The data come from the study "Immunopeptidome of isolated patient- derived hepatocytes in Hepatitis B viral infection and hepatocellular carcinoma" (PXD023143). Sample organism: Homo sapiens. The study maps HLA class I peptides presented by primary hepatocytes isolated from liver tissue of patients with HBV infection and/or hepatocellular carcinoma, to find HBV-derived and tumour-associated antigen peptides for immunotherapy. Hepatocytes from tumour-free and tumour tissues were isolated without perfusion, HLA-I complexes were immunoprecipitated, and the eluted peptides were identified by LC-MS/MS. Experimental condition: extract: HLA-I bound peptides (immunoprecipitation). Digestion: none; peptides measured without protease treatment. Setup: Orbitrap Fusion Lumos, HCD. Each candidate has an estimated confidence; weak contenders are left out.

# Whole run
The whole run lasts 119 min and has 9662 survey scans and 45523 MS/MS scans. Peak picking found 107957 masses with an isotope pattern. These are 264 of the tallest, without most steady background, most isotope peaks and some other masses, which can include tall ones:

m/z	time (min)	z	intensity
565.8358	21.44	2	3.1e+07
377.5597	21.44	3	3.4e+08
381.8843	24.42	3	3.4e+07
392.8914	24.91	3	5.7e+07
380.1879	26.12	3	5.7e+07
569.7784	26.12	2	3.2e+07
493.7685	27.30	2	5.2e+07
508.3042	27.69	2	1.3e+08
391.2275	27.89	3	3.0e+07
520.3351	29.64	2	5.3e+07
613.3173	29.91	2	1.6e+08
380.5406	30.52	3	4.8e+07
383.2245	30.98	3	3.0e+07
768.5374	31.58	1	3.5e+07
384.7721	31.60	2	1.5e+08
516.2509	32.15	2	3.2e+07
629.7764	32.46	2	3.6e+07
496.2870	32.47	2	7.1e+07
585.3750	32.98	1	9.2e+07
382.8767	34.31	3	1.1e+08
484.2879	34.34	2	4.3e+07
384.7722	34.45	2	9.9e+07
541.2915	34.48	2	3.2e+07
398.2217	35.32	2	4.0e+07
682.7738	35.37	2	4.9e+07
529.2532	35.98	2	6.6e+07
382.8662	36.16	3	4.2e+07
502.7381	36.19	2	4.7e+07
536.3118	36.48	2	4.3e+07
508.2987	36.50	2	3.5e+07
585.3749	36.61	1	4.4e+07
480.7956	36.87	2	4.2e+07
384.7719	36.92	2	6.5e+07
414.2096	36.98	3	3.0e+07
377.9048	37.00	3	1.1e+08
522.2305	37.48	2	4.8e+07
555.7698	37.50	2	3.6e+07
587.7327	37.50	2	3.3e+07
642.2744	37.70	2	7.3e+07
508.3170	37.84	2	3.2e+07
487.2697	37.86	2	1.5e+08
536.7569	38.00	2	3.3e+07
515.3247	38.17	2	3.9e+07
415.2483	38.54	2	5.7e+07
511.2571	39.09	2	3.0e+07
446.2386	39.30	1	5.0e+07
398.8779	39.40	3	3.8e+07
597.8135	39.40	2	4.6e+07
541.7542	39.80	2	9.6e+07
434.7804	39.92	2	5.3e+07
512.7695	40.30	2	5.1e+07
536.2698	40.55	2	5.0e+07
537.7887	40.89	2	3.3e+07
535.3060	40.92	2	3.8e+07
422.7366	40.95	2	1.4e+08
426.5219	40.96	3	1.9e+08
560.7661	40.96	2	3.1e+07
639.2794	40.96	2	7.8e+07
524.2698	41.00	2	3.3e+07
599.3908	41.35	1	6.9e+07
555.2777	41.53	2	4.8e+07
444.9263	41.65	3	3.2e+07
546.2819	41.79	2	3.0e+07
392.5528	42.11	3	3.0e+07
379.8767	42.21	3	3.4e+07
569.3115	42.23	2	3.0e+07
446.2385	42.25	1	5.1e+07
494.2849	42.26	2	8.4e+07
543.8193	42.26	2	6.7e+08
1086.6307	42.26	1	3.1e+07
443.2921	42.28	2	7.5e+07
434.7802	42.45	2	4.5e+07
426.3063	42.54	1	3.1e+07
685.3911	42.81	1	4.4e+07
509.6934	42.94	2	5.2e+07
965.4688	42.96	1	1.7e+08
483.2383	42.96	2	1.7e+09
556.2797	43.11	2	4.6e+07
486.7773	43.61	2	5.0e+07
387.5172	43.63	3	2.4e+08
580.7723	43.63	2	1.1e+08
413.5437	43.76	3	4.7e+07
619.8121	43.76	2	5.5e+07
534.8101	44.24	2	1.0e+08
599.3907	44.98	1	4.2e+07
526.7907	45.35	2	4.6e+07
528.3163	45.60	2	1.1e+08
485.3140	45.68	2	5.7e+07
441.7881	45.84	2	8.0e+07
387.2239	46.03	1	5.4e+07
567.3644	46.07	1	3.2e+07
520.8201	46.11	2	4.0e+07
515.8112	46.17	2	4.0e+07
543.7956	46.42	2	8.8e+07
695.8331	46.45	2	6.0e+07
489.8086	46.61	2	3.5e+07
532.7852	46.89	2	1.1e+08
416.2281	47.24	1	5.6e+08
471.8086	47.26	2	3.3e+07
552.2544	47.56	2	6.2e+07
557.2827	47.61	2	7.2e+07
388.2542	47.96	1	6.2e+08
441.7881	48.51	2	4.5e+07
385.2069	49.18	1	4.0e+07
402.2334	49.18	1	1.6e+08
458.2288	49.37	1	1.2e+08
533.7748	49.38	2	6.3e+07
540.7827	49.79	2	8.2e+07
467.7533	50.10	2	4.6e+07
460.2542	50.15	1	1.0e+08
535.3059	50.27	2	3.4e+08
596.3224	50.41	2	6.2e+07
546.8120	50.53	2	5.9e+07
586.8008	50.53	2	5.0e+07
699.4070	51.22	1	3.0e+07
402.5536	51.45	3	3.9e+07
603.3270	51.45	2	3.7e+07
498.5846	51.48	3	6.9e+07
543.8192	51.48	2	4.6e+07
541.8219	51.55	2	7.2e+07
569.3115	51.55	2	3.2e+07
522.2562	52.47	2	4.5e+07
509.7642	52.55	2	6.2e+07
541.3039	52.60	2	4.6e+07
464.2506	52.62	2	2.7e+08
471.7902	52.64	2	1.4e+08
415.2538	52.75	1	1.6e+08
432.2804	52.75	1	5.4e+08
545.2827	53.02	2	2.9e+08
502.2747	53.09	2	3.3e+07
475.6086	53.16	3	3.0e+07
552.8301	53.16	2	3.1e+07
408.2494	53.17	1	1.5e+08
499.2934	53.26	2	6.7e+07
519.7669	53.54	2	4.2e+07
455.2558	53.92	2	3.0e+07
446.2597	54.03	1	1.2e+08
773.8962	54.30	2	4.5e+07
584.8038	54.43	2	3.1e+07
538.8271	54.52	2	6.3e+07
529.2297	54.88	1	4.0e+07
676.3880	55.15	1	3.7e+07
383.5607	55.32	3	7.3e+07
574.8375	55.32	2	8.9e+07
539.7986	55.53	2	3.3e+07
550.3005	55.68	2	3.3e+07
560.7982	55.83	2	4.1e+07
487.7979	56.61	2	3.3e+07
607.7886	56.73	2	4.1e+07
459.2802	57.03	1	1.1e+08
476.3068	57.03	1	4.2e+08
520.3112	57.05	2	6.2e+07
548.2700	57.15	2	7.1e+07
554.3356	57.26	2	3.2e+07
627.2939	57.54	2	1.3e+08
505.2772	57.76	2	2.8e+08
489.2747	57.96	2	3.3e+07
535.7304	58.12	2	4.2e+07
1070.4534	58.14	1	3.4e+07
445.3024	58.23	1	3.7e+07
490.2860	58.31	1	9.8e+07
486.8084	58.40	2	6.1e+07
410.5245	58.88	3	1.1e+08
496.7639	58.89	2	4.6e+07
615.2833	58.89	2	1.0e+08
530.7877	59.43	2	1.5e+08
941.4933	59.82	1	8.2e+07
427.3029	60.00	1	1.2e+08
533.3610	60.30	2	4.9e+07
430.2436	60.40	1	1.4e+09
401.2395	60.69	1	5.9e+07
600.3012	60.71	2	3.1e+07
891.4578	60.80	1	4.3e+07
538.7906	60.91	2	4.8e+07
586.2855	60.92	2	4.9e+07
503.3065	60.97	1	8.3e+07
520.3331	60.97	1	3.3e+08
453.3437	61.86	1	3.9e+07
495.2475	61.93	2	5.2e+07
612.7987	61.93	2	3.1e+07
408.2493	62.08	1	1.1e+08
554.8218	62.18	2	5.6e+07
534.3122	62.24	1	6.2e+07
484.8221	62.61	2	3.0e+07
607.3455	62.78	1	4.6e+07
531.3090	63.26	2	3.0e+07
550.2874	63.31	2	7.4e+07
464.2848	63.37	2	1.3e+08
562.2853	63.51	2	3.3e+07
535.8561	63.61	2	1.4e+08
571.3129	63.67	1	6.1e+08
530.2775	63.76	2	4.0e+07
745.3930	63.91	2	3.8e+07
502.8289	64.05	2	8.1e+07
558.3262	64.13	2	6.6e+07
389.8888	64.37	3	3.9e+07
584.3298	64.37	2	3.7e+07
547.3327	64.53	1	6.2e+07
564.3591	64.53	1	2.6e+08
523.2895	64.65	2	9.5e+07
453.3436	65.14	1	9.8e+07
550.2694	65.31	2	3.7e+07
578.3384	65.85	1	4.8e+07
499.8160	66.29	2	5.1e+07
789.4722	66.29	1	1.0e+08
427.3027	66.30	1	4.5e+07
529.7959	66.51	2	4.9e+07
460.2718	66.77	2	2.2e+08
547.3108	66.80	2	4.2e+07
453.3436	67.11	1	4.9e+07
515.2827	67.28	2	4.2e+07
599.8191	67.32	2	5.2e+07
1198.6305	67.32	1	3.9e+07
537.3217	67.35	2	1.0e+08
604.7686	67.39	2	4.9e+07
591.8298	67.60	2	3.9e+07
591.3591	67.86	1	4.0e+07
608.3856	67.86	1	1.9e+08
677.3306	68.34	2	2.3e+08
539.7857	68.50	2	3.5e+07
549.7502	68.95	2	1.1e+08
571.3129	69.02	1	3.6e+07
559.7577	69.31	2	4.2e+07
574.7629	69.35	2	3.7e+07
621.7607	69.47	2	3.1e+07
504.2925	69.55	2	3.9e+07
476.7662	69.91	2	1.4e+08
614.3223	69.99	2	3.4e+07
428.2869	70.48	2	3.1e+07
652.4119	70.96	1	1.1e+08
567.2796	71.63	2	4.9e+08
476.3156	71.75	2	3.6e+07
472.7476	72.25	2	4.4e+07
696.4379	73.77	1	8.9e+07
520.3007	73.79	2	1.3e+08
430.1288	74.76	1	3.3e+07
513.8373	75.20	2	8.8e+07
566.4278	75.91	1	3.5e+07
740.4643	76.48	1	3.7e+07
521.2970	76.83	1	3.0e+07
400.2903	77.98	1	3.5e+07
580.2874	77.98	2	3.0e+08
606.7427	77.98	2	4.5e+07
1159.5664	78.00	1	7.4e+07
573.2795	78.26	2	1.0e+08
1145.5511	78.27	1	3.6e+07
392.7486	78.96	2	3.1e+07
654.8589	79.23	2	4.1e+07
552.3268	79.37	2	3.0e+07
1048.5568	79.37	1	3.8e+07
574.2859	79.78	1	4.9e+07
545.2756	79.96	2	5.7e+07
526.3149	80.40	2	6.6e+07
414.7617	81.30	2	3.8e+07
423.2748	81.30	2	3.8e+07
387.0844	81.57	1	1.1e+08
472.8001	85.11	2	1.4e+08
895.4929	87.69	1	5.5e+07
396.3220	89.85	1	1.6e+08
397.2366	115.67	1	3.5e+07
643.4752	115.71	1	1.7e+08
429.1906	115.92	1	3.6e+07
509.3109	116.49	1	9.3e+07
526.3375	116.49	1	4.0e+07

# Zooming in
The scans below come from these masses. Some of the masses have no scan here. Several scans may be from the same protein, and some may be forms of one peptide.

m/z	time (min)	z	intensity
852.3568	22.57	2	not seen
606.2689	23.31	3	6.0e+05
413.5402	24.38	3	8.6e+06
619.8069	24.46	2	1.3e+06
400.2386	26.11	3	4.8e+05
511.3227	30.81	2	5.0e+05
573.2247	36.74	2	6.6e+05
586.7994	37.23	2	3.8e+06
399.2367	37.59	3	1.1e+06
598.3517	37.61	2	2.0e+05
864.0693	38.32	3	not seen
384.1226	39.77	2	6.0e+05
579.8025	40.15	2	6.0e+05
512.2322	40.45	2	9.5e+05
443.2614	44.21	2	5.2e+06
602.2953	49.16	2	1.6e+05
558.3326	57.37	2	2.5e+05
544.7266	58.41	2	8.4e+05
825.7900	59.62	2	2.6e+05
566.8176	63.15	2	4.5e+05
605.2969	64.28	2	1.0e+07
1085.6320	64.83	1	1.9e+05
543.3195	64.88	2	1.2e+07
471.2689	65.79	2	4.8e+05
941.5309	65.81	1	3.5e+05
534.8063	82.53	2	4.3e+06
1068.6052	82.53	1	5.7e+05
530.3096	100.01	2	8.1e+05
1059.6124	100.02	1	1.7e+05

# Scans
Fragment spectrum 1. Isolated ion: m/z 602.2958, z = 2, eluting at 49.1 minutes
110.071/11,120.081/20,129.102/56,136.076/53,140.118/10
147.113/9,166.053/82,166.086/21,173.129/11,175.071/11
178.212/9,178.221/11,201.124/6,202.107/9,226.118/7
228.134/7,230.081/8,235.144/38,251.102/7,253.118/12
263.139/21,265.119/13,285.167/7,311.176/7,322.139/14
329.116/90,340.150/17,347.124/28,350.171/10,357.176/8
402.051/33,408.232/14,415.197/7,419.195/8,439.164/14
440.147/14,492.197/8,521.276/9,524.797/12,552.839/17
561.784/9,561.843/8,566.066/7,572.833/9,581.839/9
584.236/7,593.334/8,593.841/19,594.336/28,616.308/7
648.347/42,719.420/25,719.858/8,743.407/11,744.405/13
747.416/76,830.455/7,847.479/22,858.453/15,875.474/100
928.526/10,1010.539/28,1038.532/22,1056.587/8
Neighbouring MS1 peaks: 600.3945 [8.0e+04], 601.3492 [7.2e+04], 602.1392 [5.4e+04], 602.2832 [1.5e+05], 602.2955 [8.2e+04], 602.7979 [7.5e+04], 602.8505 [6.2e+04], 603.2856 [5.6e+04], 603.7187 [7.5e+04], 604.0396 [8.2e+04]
Assigned peaks: y1 +M[Oxidation] 166.053, y2 +Y 329.116, b2 +QR 285.167, b5 +SYL 648.347, b6 +V 747.416, b7 +Q 875.474, b8 +Y 1038.532, y2-CH4SO 265.119, y3-H2O 439.164, y3-NH3 440.147, b7-NH3 858.453, a6 719.420, a7 847.479, a8 1010.539, internal-VQ 228.134, internal-SY 251.102, Y immonium 136.076
Likeliest peptide: QRSYLVQYM[Oxidation]
Certainty: confident, 98%

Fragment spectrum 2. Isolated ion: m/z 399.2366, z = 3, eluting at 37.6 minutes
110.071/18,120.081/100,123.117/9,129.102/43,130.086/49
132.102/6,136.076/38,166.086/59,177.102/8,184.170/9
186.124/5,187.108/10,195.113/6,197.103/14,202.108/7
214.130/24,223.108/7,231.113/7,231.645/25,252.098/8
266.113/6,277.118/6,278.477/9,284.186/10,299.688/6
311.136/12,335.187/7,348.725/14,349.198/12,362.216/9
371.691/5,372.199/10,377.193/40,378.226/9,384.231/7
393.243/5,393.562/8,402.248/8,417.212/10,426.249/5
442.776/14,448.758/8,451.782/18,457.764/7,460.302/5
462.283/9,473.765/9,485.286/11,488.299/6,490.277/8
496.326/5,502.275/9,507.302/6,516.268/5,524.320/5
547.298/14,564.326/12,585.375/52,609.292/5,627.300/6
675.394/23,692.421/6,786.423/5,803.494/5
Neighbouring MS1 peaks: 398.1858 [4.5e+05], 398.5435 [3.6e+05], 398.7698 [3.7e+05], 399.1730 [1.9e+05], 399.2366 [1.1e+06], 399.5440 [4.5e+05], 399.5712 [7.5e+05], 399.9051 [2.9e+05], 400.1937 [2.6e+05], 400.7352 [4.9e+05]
Assigned peaks: y1 +F 166.086, b2 +GR 214.130, b3 +Y 377.193, b4 +L 490.277, b5 +G 547.298, b6 +K 675.394, b7 +K 803.494, b7(2+) 402.248, b8(2+) +V 451.782, y2-NH3 277.118, b2-NH3 197.103, b7-H2O(2+) 393.243, b8-H2O(2+) 442.776, b9-NH3(2+) 507.302, a3 349.198, a4 462.283, parent-NH3(3+) 393.562, internal-GK 186.124, F immonium 120.081, Y immonium 136.076
Likeliest peptide: GRYLGKKVQF
Certainty: confident, 99%

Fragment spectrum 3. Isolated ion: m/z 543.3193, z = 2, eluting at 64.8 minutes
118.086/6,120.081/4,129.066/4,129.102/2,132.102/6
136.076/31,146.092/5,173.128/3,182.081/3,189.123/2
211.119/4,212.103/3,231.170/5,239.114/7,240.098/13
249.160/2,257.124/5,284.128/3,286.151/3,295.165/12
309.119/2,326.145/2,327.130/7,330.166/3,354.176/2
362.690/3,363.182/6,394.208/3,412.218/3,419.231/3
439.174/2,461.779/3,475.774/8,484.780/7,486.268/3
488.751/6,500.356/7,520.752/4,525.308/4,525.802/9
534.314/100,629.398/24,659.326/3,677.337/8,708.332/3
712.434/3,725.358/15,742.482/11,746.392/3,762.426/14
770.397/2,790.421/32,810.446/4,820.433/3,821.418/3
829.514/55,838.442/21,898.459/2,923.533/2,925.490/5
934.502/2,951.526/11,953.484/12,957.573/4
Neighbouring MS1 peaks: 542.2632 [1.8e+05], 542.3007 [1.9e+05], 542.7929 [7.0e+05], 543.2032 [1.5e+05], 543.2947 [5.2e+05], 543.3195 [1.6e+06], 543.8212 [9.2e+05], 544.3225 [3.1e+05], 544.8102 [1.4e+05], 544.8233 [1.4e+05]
Assigned peaks: y1 +V 118.086, y2 +L 231.170, y4 +RL 500.356, y5 +E 629.398, y6 +I 742.482, y7 +S 829.514, y8 +Q 957.573, b2 +QQ 257.124, b8(2+) 484.780, b2-H2O 239.114, b2-NH3 240.098, b3-H2O 326.145, b3-NH3 327.130, b6-NH3 725.358, b6-H2O(2+) 362.690, b6-NH3(2+) 363.182, b7-NH3 838.442, b7-H2O(2+) 419.231, b8-NH3 951.526, b8-H2O(2+) 475.774, parent-H2O(2+) 534.314, internal-ER 286.151, internal-SIE 330.166, internal-SIER 486.268
Likeliest peptide: QQSIERLLV
Certainty: confident, 99%

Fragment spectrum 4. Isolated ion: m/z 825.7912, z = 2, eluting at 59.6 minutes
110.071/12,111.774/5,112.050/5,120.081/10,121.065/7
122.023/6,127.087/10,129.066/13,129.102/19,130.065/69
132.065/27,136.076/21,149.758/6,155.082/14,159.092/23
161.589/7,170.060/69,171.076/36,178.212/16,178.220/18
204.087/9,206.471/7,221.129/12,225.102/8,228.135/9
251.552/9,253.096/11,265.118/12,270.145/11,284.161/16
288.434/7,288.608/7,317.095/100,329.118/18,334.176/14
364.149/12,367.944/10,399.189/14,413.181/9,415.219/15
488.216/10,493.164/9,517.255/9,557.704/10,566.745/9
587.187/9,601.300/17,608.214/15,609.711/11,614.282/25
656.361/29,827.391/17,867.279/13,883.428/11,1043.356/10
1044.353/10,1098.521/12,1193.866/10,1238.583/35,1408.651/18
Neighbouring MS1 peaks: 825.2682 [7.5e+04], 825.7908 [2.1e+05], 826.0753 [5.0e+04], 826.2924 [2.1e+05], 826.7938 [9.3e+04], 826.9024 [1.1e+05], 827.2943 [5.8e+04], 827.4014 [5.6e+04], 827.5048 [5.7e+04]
Assigned peaks: -
Likeliest peptide: unassigned

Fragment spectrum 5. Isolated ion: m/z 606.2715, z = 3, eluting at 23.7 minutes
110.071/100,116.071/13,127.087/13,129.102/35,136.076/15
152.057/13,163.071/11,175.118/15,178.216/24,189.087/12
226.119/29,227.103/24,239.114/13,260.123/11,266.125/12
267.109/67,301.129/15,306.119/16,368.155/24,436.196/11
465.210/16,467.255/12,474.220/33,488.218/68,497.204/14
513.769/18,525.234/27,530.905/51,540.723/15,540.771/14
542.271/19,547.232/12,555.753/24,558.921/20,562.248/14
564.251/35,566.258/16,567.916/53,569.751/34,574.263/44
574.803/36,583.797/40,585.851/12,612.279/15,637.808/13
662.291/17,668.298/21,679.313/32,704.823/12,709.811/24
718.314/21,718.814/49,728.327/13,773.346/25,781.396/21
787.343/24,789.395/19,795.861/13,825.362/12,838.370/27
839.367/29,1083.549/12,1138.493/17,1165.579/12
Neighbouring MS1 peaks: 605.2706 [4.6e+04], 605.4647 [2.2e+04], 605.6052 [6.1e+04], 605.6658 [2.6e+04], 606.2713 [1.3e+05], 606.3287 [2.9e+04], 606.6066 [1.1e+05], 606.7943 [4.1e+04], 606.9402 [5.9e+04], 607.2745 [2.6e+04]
Assigned peaks: y1 +P 116.071, y6 679.313, b2 +HE 267.109, b3 +T 368.155, b4 +P 465.210, b5 +T 566.258, b8 +TGN 838.370, b9(2+) +H 488.218, b10 +Y 1138.493, b10(2+) 569.751, b13(2+) +PSN 718.814, b14(2+) +H 787.343, y2-H2O 226.119, y2-NH3 227.103, y5-H2O 564.251, y6-NH3 662.291, b13-H2O(2+) 709.811, a2 239.114, internal-TTG 260.123, internal-HQ 266.125, internal-HY 301.129, internal-PSNH 436.196, H immonium 110.071, Y immonium 136.076, b8 iso1 839.367
Likeliest peptide: HETPTTGNHYPSNHQP
Certainty: confident, 99%

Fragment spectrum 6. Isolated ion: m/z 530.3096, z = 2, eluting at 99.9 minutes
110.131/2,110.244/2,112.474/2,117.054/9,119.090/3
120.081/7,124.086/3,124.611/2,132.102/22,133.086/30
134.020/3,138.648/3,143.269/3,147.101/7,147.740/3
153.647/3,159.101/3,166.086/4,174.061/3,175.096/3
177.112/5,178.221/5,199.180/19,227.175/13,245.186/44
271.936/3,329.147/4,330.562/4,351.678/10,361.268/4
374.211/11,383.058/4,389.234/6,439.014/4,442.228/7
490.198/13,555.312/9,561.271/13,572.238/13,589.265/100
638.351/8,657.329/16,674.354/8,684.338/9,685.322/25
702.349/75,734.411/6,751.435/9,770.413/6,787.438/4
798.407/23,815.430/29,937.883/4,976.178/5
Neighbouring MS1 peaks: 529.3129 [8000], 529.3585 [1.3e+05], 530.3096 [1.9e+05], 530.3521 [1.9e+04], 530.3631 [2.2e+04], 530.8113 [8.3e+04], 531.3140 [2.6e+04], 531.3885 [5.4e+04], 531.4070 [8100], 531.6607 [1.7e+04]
Assigned peaks: y1 +I 132.102, y2 +L 245.186, b4 490.198, b5 +V 589.265, b6 +I 702.349, b7 +L 815.430, y2-H2O 227.175, b5-NH3 572.238, b6-CH4SO 638.351, b6-H2O 684.338, b6-NH3 685.322, b7-CH4SO 751.435, b7-NH3 798.407, a5 561.271, a6 674.354, a7 787.438, internal-DNV 329.147, internal-IDNV 442.228
Likeliest peptide: M[Oxidation]IDNVILLI
Certainty: confident, 99%

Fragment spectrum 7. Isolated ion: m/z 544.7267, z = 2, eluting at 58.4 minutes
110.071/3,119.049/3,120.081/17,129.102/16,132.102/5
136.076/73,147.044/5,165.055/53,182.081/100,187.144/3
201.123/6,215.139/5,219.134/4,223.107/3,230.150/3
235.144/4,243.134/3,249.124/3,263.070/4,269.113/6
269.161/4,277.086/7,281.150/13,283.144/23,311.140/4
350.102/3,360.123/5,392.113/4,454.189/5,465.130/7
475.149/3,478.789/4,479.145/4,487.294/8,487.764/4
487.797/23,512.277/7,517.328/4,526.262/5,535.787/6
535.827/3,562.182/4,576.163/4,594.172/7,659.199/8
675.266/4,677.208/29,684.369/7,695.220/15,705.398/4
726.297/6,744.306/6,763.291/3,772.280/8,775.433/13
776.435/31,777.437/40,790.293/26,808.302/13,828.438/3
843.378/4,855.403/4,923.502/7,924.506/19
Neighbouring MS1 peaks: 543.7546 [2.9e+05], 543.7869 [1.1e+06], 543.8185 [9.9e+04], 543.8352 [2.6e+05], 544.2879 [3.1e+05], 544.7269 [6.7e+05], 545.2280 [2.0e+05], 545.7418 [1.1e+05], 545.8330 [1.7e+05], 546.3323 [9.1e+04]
Assigned peaks: y1 +Y 182.081, y2 +V 281.150, b4 465.130, b7 +IET 808.302, b7-CH4SO 744.306, b7-H2O 790.293, b8-CH4SO 843.378, Y immonium 136.076
Likeliest peptide: SDDM[Oxidation]IETVY
Certainty: leaning, 70%

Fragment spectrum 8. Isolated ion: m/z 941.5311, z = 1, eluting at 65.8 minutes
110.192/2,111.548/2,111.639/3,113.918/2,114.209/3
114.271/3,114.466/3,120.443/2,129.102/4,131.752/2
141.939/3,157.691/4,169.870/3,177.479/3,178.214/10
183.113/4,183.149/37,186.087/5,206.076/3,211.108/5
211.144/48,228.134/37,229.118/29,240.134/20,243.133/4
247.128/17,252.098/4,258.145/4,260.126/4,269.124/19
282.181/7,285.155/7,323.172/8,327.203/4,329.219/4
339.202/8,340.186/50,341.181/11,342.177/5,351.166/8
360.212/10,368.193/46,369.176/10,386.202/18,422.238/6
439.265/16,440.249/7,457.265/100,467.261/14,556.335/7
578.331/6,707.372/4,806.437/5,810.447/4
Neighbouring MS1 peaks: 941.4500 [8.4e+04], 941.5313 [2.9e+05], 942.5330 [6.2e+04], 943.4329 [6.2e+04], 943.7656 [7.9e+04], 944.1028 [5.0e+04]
Assigned peaks: y2 +EV 247.128, y3 +L 360.212, y4 +P 457.265, y5 +V 556.335, b2 +VQ 228.134, b3 +G 285.155, b4 +T 386.202, y2-H2O 229.118, b4-H2O 368.193, b4-NH3 369.176, b5-H2O 467.261, b8-H2O 806.437, internal-PL-CO 183.149, internal-QG 186.087, internal-PL 211.144, internal-GTV-H2O 240.134, internal-LE 243.133, internal-GTV 258.145, internal-PLE 340.186
Likeliest peptide: VQGTVPLEV
Certainty: confident, 99%

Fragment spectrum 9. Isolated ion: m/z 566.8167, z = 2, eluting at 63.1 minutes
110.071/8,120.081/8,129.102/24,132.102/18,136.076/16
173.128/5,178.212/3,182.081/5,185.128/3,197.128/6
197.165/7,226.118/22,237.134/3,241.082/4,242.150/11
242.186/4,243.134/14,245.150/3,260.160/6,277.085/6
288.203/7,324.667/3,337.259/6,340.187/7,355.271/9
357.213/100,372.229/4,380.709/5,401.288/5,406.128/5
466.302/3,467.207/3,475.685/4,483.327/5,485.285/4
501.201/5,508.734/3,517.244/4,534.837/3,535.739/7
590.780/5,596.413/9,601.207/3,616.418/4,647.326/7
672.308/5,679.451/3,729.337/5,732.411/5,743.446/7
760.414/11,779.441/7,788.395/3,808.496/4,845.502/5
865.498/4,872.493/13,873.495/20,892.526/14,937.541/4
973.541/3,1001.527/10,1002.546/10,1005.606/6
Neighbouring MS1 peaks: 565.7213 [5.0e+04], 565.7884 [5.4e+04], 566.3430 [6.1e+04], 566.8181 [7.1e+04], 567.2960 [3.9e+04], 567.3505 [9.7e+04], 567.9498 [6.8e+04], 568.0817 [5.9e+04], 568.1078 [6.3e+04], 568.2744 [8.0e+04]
Assigned peaks: y1 +I 132.102, b2 +KL 242.186, b3 +I 355.271, b4 +Q 483.327, b5 +L 596.413, b6 +M[Oxidation] 743.446, b6(2+) 372.229, b7 +E 872.493, b8 +E 1001.527, y2-H2O 243.134, b3-H2O 337.259, b4-NH3 466.302, b6-CH4SO 679.451, b7-CH4SO 808.496, b8-CH4SO 937.541, a8 973.541
Likeliest peptide: KLIQLM[Oxidation]EEI
Certainty: confident, 99%

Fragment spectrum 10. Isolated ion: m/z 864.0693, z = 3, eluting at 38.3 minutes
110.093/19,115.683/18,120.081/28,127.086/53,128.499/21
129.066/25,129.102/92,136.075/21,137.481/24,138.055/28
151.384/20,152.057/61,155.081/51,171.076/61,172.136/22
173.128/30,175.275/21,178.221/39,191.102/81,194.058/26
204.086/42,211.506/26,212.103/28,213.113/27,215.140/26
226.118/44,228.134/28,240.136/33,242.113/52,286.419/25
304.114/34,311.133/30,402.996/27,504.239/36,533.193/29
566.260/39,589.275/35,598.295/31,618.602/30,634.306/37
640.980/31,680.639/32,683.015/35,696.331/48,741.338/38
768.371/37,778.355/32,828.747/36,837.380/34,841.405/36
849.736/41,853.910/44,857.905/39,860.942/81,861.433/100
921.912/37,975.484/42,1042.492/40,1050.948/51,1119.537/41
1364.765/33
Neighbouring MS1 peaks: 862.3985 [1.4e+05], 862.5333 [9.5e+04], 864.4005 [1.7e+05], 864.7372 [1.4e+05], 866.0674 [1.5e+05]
Assigned peaks: -
Likeliest peptide: none found

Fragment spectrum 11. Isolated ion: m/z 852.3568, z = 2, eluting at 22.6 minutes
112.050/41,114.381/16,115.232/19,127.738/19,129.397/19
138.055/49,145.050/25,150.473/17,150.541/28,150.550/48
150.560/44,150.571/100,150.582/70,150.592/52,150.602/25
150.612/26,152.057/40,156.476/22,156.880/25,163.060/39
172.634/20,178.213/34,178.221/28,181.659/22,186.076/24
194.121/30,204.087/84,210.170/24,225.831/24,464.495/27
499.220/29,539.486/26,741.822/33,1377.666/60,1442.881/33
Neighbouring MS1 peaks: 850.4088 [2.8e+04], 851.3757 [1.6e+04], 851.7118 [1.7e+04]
Assigned peaks: -
Likeliest peptide: unknown

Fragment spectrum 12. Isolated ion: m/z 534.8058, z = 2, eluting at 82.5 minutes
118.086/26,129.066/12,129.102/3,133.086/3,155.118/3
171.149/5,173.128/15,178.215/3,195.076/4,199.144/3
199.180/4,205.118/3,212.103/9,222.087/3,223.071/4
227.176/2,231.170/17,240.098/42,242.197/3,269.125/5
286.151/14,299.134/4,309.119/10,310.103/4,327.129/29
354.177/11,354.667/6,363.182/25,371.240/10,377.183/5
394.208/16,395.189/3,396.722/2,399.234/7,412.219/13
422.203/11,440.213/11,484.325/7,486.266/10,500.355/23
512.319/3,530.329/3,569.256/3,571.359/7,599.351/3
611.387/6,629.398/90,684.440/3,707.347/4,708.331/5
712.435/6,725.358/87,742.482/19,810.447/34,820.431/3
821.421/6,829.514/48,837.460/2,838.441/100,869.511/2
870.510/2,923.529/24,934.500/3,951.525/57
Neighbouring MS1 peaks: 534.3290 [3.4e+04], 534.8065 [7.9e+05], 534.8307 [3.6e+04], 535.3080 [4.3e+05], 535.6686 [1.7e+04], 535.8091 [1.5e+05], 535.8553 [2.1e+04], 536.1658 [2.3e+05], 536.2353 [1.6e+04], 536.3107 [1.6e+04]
Relative to scan 3, the neutral mass is about 17.03 Da lighter. The peaks in common include scan 3's y1, y2, y4, y5, y6 and y7. Shifted by that mass: that scan's b2 to 240.098.
Assigned peaks: y1 +V 118.086, y2 +L 231.170, y4 +RL 500.355, y5 +E 629.398, y6 +I 742.482, y7 +S 829.514, b2 +[Gln->pyro-Glu]-QQ 240.098, b3 +S 327.129, b4 +I 440.213, b5 +E 569.256, b6 +R 725.358, b6(2+) 363.182, b7 +L 838.441, b8 +L 951.525, y5-H2O 611.387, b2-H2O 222.087, b2-NH3 223.071, b3-H2O 309.119, b3-NH3 310.103, b4-H2O 422.203, b6-H2O 707.347, b6-NH3 708.331, b6-H2O(2+) 354.177, b6-NH3(2+) 354.667, b7-H2O 820.431, b7-NH3 821.421, b8-NH3 934.500, a2 212.103, a3 299.134, a4 412.219, a7 810.447, a8 923.529, internal-LL-CO 199.180, internal-LL 227.176, internal-ER 286.151, internal-IER 399.234, internal-SIER 486.266, internal-IERL 512.319
Likeliest peptide: [Gln->pyro-Glu]-QQSIERLLV
Certainty: confident, 99%

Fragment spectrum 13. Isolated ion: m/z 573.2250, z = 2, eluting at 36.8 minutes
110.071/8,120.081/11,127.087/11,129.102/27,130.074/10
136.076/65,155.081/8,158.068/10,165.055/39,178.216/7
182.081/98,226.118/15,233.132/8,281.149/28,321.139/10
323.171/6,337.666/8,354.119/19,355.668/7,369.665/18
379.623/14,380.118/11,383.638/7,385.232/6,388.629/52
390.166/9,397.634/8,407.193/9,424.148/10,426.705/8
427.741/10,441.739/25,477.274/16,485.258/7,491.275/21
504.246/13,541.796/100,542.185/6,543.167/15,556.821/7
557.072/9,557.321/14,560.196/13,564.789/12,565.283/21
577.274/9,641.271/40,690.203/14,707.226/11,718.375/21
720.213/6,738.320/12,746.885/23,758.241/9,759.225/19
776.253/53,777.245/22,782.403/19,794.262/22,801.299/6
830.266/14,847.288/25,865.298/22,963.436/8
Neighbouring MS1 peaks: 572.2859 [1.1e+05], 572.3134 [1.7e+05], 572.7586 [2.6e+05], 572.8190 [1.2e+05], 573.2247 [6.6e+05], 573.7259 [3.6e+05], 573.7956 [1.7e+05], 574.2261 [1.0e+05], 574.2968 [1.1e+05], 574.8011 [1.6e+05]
Assigned peaks: y1 +Y 182.081, y2 +V 281.149, b5 560.196, b6 +M[Oxidation] 707.226, b7 +S 794.262, b8 +A 865.298, b5-H2O 542.185, b5-NH3 543.167, b6-NH3 690.203, b7-H2O 776.253, b8-CH4SO 801.299, b8-H2O 847.288, Y immonium 136.076
Likeliest peptide: QSDNDM[Oxidation]SAVY
Certainty: confident, 99%

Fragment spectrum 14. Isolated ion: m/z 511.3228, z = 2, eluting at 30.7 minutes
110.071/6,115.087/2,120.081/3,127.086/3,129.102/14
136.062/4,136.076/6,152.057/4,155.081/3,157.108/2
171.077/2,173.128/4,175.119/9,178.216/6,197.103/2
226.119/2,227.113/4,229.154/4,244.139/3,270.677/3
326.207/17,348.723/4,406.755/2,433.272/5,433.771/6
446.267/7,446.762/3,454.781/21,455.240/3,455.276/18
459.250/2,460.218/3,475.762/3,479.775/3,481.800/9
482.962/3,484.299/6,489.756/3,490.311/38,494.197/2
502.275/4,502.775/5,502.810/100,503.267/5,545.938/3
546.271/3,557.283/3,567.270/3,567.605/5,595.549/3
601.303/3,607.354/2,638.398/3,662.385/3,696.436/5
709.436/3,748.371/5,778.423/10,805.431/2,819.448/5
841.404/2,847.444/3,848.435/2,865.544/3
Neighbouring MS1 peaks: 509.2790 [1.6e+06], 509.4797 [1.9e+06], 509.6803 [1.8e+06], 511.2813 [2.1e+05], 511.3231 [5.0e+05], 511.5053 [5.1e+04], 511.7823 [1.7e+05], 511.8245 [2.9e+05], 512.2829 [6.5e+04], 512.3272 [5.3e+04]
Assigned peaks: y2 +PL 229.154, y3 +P 326.207, y6 +RGV 638.398, y7 +A 709.436, y8 +R 865.544, y8(2+) 433.272, b4(2+) 270.677, b6 +GV 696.436, b6(2+) 348.723, parent-NH3(2+) 502.810
Likeliest peptide: RRARGVPPL
Certainty: confident, 99%
Probable second peptide in the scan: SRNGSVFVR (2+, m/z 511.28): y1 175.119, b2 244.139, b6 601.303, y5 607.354, b7 748.371, y7 778.423, b8 847.444

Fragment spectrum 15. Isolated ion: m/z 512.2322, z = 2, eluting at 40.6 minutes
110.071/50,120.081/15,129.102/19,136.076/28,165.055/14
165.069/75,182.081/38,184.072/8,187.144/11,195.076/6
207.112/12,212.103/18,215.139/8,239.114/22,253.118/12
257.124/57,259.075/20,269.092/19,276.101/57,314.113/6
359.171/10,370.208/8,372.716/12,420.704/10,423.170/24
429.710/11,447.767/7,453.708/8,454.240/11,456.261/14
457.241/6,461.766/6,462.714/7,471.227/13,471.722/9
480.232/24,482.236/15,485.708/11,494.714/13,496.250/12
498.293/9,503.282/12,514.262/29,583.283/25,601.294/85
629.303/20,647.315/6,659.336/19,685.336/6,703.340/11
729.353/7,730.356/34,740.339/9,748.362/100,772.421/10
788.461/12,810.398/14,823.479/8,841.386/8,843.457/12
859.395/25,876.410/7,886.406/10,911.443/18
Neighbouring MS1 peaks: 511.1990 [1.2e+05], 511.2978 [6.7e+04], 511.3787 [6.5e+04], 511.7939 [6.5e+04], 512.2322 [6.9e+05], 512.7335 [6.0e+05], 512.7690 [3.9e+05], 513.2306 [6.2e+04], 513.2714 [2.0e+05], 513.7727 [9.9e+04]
Assigned peaks: y2 +HT 257.124, y3 +L 370.208, y4 +S 457.241, y5 +G 514.262, y6 +S 601.294, y7 +F 748.362, b2 +M[Oxidation]Q 276.101, b3 +F 423.170, y2-H2O 239.114, y5-H2O 496.250, y6-H2O 583.283, y7-H2O 730.356, y8-NH3 859.395, y8-H2O(2+) 429.710, b2-CH4SO 212.103, b2-NH3 259.075, b3-CH4SO 359.171, b7-CH4SO 703.340, parent-CH4SO(2+) 480.232, H immonium 110.071, F immonium 120.081
Likeliest peptide: M[Oxidation]QFSGSLHT
Certainty: confident, 99%
Probable second peptide in the scan: ITDKNSLAY (2+, m/z 512.77): y1 182.081, b2 215.139, y2 253.118, b6 659.336, b7 772.421, y7 810.398, b8 843.457, y8 911.443

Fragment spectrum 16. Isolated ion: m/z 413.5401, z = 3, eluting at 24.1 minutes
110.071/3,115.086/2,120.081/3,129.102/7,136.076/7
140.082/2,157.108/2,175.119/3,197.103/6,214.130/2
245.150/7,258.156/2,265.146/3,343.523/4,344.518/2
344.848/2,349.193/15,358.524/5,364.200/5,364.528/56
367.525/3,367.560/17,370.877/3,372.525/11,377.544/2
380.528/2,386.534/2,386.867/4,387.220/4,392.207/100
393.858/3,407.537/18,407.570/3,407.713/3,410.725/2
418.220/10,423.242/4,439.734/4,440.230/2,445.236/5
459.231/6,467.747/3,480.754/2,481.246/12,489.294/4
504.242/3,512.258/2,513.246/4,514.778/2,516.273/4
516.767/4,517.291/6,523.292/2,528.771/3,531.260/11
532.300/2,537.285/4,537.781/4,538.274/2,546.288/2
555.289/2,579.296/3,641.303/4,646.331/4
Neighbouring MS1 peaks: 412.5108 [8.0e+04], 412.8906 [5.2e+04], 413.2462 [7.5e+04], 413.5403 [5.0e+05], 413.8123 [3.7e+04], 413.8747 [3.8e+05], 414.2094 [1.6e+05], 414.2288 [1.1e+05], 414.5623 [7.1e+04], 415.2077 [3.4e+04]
Assigned peaks: y8(2+) 513.246, b2 +GR 214.130, b4 +FG 418.220, b5 +V 517.291, b6 +E 646.331, b8(2+) +RD 459.231, b9(2+) +R 537.285, y2-CH4SO 258.156, y8-CH4SO(2+) 481.246, y8-H2O(2+) 504.242, b2-NH3 197.103, b9-NH3(2+) 528.771, a5 489.294, parent-CH4SO(3+) 392.207, parent-H2O(3+) 407.537, F immonium 120.081
Likeliest peptide: GRFGVERDRM[Oxidation]
Certainty: confident, 99%

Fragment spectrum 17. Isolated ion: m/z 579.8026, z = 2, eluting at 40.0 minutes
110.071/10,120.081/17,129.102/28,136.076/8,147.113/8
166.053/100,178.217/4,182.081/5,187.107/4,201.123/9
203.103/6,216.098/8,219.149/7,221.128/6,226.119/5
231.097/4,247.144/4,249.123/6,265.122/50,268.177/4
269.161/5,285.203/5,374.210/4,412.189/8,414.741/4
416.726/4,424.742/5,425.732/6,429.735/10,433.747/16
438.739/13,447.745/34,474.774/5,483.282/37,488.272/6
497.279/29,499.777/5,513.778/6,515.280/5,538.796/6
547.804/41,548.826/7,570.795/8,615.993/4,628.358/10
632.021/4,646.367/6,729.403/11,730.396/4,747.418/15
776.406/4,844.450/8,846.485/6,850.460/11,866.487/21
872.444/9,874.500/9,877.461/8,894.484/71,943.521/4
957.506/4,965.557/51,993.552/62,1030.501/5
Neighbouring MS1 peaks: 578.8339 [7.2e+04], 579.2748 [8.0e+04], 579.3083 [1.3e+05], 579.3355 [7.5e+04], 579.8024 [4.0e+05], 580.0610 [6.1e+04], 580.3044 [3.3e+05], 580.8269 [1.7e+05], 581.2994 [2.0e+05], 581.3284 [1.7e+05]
Assigned peaks: y1 +M[Oxidation] 166.053, y2 +V 265.122, y3 +F 412.189, y8 1030.501, b2 +KR 285.203, b5 +YPT 646.367, b6 +T 747.418, b6(2+) 374.210, b7 +F 894.484, b7(2+) 447.745, b8 +V 993.552, b8(2+) 497.279, y2-CH4SO 201.123, b2-NH3 268.177, b5-H2O 628.358, b6-H2O 729.403, b7-NH3 877.461, b7-H2O(2+) 438.739, b8-H2O(2+) 488.272, a7 866.487, a8 965.557, parent-CH4SO(2+) 547.804, parent-H2O(2+) 570.795, internal-TT 203.103, internal-FV-CO 219.149, internal-TF-CO 221.128, internal-FV 247.144, internal-TF 249.123, F immonium 120.081, Y immonium 136.076
Likeliest peptide: KRYPTTFVM[Oxidation]
Certainty: confident, 99%

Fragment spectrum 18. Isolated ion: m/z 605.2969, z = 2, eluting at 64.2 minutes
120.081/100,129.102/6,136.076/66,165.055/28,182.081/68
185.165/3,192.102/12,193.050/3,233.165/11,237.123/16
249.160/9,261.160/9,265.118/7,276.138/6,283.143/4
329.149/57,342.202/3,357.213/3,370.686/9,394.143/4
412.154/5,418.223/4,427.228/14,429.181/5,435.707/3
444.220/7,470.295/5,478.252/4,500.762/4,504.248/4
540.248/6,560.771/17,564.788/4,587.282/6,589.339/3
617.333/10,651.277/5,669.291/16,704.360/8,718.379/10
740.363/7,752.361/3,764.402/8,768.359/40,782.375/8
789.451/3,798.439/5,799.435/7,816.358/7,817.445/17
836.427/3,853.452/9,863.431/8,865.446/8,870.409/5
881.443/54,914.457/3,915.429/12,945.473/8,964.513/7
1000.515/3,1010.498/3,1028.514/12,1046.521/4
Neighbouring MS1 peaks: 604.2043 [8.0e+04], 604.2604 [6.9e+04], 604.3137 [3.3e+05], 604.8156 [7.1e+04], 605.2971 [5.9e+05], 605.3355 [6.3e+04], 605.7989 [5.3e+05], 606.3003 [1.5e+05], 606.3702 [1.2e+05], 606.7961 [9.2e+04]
Assigned peaks: y1 +Y 182.081, y2 +F 329.149, y6 798.439, y7 +M[Oxidation] 945.473, y8 +T 1046.521, b2 +YT 265.118, b3 +M[Oxidation] 412.154, b4 +K 540.248, b5 +E 669.291, b6 +V 768.359, b7 +L 881.443, b8 +F 1028.514, b3-H2O 394.143, b5-H2O 651.277, b6-CH4SO 704.360, b7-CH4SO 817.445, b7-H2O 863.431, b8-CH4SO 964.513, b8-H2O 1010.498, a2 237.123, a6 740.363, a7 853.452, a8 1000.515, internal-LF-CO 233.165, internal-LF 261.160, internal-M[Oxidation]K 276.138, internal-EVL 342.202, internal-KEV 357.213, internal-KEVL 470.295, internal-M[Oxidation]KEV 504.248, F immonium 120.081, Y immonium 136.076
Likeliest peptide: YTM[Oxidation]KEVLFY
Certainty: confident, 99%

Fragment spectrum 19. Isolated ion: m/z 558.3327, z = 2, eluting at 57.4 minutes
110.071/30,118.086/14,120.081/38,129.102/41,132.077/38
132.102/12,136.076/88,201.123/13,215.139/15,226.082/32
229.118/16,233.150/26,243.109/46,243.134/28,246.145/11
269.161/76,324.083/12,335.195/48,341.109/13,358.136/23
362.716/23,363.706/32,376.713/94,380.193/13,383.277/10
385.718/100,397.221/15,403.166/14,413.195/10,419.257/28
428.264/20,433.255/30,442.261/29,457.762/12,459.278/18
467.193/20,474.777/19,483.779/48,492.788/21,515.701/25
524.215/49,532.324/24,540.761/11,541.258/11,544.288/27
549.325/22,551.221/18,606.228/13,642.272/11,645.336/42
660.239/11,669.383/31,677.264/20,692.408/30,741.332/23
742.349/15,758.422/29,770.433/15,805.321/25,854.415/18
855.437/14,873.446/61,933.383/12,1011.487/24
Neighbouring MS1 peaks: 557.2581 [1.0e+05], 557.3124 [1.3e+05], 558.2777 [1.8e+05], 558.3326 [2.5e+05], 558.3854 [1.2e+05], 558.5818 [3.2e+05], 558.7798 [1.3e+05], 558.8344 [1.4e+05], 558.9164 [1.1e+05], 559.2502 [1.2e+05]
Assigned peaks: y1 +I 132.102, y2 +T 233.150, b3 +RLY 433.255, b4 +V 532.324, b5 +H 669.383, b5(2+) 335.195, b6 +T 770.433, b6(2+) 385.718, b7(2+) +L 442.261, b8(2+) +T 492.788, y2-H2O 215.139, b6-H2O(2+) 376.713, b8-H2O(2+) 483.779, parent-H2O(2+) 549.325, H immonium 110.071, Y immonium 136.076
Likeliest peptide: RLYVHTLTI
Certainty: fairly confident, 90%
Probable second peptide in the scan: NQDLTFQHI (2+, m/z 558.28): b2 243.109, y2 269.161, b3 358.136, y3 397.221, y4 544.288, y5 645.336, y6 758.422, y7 873.446

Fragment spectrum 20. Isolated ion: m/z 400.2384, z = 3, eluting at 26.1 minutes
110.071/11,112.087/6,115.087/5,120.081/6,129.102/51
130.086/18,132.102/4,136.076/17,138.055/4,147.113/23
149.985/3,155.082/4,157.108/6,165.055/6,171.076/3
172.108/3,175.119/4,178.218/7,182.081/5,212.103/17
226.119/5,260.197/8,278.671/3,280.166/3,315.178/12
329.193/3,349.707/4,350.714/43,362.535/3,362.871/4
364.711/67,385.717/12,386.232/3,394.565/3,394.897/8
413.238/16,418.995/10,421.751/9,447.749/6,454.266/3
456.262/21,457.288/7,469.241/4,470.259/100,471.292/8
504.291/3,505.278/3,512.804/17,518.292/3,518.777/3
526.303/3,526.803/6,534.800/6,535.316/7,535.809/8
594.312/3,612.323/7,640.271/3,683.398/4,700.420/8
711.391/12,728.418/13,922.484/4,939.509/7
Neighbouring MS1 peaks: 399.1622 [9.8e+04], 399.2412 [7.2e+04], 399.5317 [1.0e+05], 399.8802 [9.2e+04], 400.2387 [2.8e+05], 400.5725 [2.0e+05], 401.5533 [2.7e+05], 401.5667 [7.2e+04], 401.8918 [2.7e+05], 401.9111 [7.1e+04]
Assigned peaks: y1 +K 147.113, y2 +L 260.197, y4 +PN 471.292, b2(2+) +RR 157.108, b6(2+) 315.178, b7 +V 728.418, b7(2+) 364.711, b8(2+) +P 413.238, b9 +N 939.509, b9(2+) 470.259, b10(2+) +L 526.803, y1-H2O 129.102, y1-NH3 130.086, y4-NH3 454.266, y10-H2O(2+) 512.804, b6-NH3 612.323, b7-NH3 711.391, b9-NH3 922.484, b10-NH3(2+) 518.292, a7 700.420, parent-NH3(3+) 394.565, internal-PN 212.103, R-NH3 immonium 112.087
Likeliest peptide: RRAASSVPNLK
Certainty: confident, 99%

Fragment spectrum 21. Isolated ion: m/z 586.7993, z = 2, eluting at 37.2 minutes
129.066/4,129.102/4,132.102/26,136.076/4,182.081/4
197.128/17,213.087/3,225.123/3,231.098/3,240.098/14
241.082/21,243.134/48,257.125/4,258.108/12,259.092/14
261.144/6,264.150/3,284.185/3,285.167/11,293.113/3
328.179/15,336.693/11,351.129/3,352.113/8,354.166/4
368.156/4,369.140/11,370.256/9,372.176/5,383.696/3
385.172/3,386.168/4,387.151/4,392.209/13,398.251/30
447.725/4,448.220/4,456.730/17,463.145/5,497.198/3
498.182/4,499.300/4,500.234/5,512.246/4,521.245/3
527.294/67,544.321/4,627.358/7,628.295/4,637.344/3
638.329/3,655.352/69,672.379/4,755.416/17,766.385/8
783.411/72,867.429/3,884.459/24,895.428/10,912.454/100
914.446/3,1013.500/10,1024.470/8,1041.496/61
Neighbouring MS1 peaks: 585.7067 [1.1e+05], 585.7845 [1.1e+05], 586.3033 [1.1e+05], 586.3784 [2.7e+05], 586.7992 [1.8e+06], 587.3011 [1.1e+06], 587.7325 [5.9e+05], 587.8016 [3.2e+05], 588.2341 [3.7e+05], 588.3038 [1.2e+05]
Assigned peaks: y1 +I 132.102, y2 +E 261.144, b2 +RQ 285.167, b3 +L 398.251, b4 +E 527.294, b4(2+) 264.150, b5 +Q 655.352, b5(2+) 328.179, b6 +Q 783.411, b6(2+) 392.209, b7 +E 912.454, b7(2+) 456.730, b8 +E 1041.496, y2-H2O 243.134, y3-H2O 372.176, y4-H2O 500.234, y5-H2O 628.295, b5-H2O 637.344, b5-NH3 638.329, b6-NH3 766.385, b6-NH3(2+) 383.696, b7-NH3 895.428, b7-H2O(2+) 447.725, b7-NH3(2+) 448.220, b8-NH3 1024.470, b8-H2O(2+) 512.246, a3 370.256, a4 499.300, a5 627.358, a6 755.416, a7 884.459, a8 1013.500, internal-EE-CO 231.098, internal-EQ-H2O 240.098, internal-EE-H2O 241.082, internal-QQ 257.125, internal-EQ 258.108, internal-EE 259.092, internal-EQQ-H2O 368.156, internal-QEE-H2O 369.140, internal-EQQ 386.168, internal-QEE 387.151
Likeliest peptide: RQLEQQEEI
Certainty: confident, 99%

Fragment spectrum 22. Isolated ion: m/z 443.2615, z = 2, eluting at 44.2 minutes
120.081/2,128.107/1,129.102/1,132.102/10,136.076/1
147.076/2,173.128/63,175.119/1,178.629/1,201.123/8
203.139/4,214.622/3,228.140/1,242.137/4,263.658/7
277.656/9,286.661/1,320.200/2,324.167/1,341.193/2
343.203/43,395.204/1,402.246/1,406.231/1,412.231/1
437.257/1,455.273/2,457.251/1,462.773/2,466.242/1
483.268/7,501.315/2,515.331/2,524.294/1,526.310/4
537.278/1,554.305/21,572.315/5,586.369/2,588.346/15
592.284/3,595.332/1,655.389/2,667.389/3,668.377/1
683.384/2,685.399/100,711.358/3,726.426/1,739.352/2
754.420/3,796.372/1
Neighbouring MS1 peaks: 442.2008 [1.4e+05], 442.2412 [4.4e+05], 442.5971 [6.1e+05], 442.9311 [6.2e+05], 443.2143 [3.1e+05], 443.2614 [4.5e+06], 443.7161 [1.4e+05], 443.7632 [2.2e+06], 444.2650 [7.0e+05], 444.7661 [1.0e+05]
Assigned peaks: y1 +L 132.102, y2 +A 203.139, y5 +RAA 501.315, y6 +S 588.346, y7 +P 685.399, y7(2+) 343.203, b2 +SL 201.123, b7 683.384, b8 +A 754.420, y7-H2O 667.389, y7-NH3 668.377, a2 173.128, a7 655.389, a8 726.426, internal-PSR 341.193, internal-PSRA 412.231, internal-PSRAA 483.268, internal-PSRAAA 554.305
Likeliest peptide: SLPSRAAAL
Certainty: confident, 99%

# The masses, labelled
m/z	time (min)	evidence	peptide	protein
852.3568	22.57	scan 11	unknown	-
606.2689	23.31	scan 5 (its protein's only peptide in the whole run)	HETPTTGNHYPSNHQP	PLPP1 (rests on one peptide)
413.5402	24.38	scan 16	GRFGVERDRM[Oxidation]	HCLS1
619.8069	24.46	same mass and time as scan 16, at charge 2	GRFGVERDRM[Oxidation]	HCLS1
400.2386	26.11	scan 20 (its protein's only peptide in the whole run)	RRAASSVPNLK	MAP1S (rests on one peptide)
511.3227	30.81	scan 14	RRARGVPPL	PIGT
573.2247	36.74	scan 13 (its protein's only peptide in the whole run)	QSDNDM[Oxidation]SAVY	GLYR1 (rests on one peptide)
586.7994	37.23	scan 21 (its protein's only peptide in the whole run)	RQLEQQEEI	ERLEC1 (rests on one peptide)
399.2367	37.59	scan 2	GRYLGKKVQF	ELL
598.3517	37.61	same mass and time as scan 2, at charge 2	GRYLGKKVQF	ELL
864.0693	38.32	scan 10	unknown	-
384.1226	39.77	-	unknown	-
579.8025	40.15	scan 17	KRYPTTFVM[Oxidation]	ARL6IP5
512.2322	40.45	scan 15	M[Oxidation]QFSGSLHT	UPF1
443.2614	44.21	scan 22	SLPSRAAAL	TYK2
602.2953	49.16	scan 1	QRSYLVQYM[Oxidation]	UPF1
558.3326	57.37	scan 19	RLYVHTLTI	PIGT
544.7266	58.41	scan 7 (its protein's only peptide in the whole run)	SDDM[Oxidation]IETVY (uncertain)	ARHGEF10, if the peptide is right (rests on one peptide)
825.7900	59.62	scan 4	unknown	-
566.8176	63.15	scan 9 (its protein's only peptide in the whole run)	KLIQLM[Oxidation]EEI	DDX17 (rests on one peptide)
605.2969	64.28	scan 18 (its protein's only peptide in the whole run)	YTM[Oxidation]KEVLFY	MDM2 (rests on one peptide)
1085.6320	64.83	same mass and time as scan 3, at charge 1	QQSIERLLV	SNU13
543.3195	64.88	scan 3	QQSIERLLV	SNU13
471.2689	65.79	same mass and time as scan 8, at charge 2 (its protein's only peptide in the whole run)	VQGTVPLEV	AVEN (rests on one peptide)
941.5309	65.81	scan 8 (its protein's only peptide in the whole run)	VQGTVPLEV	AVEN (rests on one peptide)
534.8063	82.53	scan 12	[Gln->pyro-Glu]-QQSIERLLV	SNU13
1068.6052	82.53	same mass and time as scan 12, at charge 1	[Gln->pyro-Glu]-QQSIERLLV	SNU13
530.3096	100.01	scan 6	M[Oxidation]IDNVILLI	ATP6V0D1
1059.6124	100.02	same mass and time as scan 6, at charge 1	M[Oxidation]IDNVILLI	ATP6V0D1

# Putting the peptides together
- Scans 1 and 15: 2 peptides of Regulator of nonsense transcripts 1 (UPF1, Q92900). These scans cover residues 810-826 of its 1129 residues.
- Scans 14 and 19: 2 peptides of GPI-anchor transamidase component PIGT (PIGT, Q969N2). These scans cover residues 394-402 and 570-578 of its 578 residues.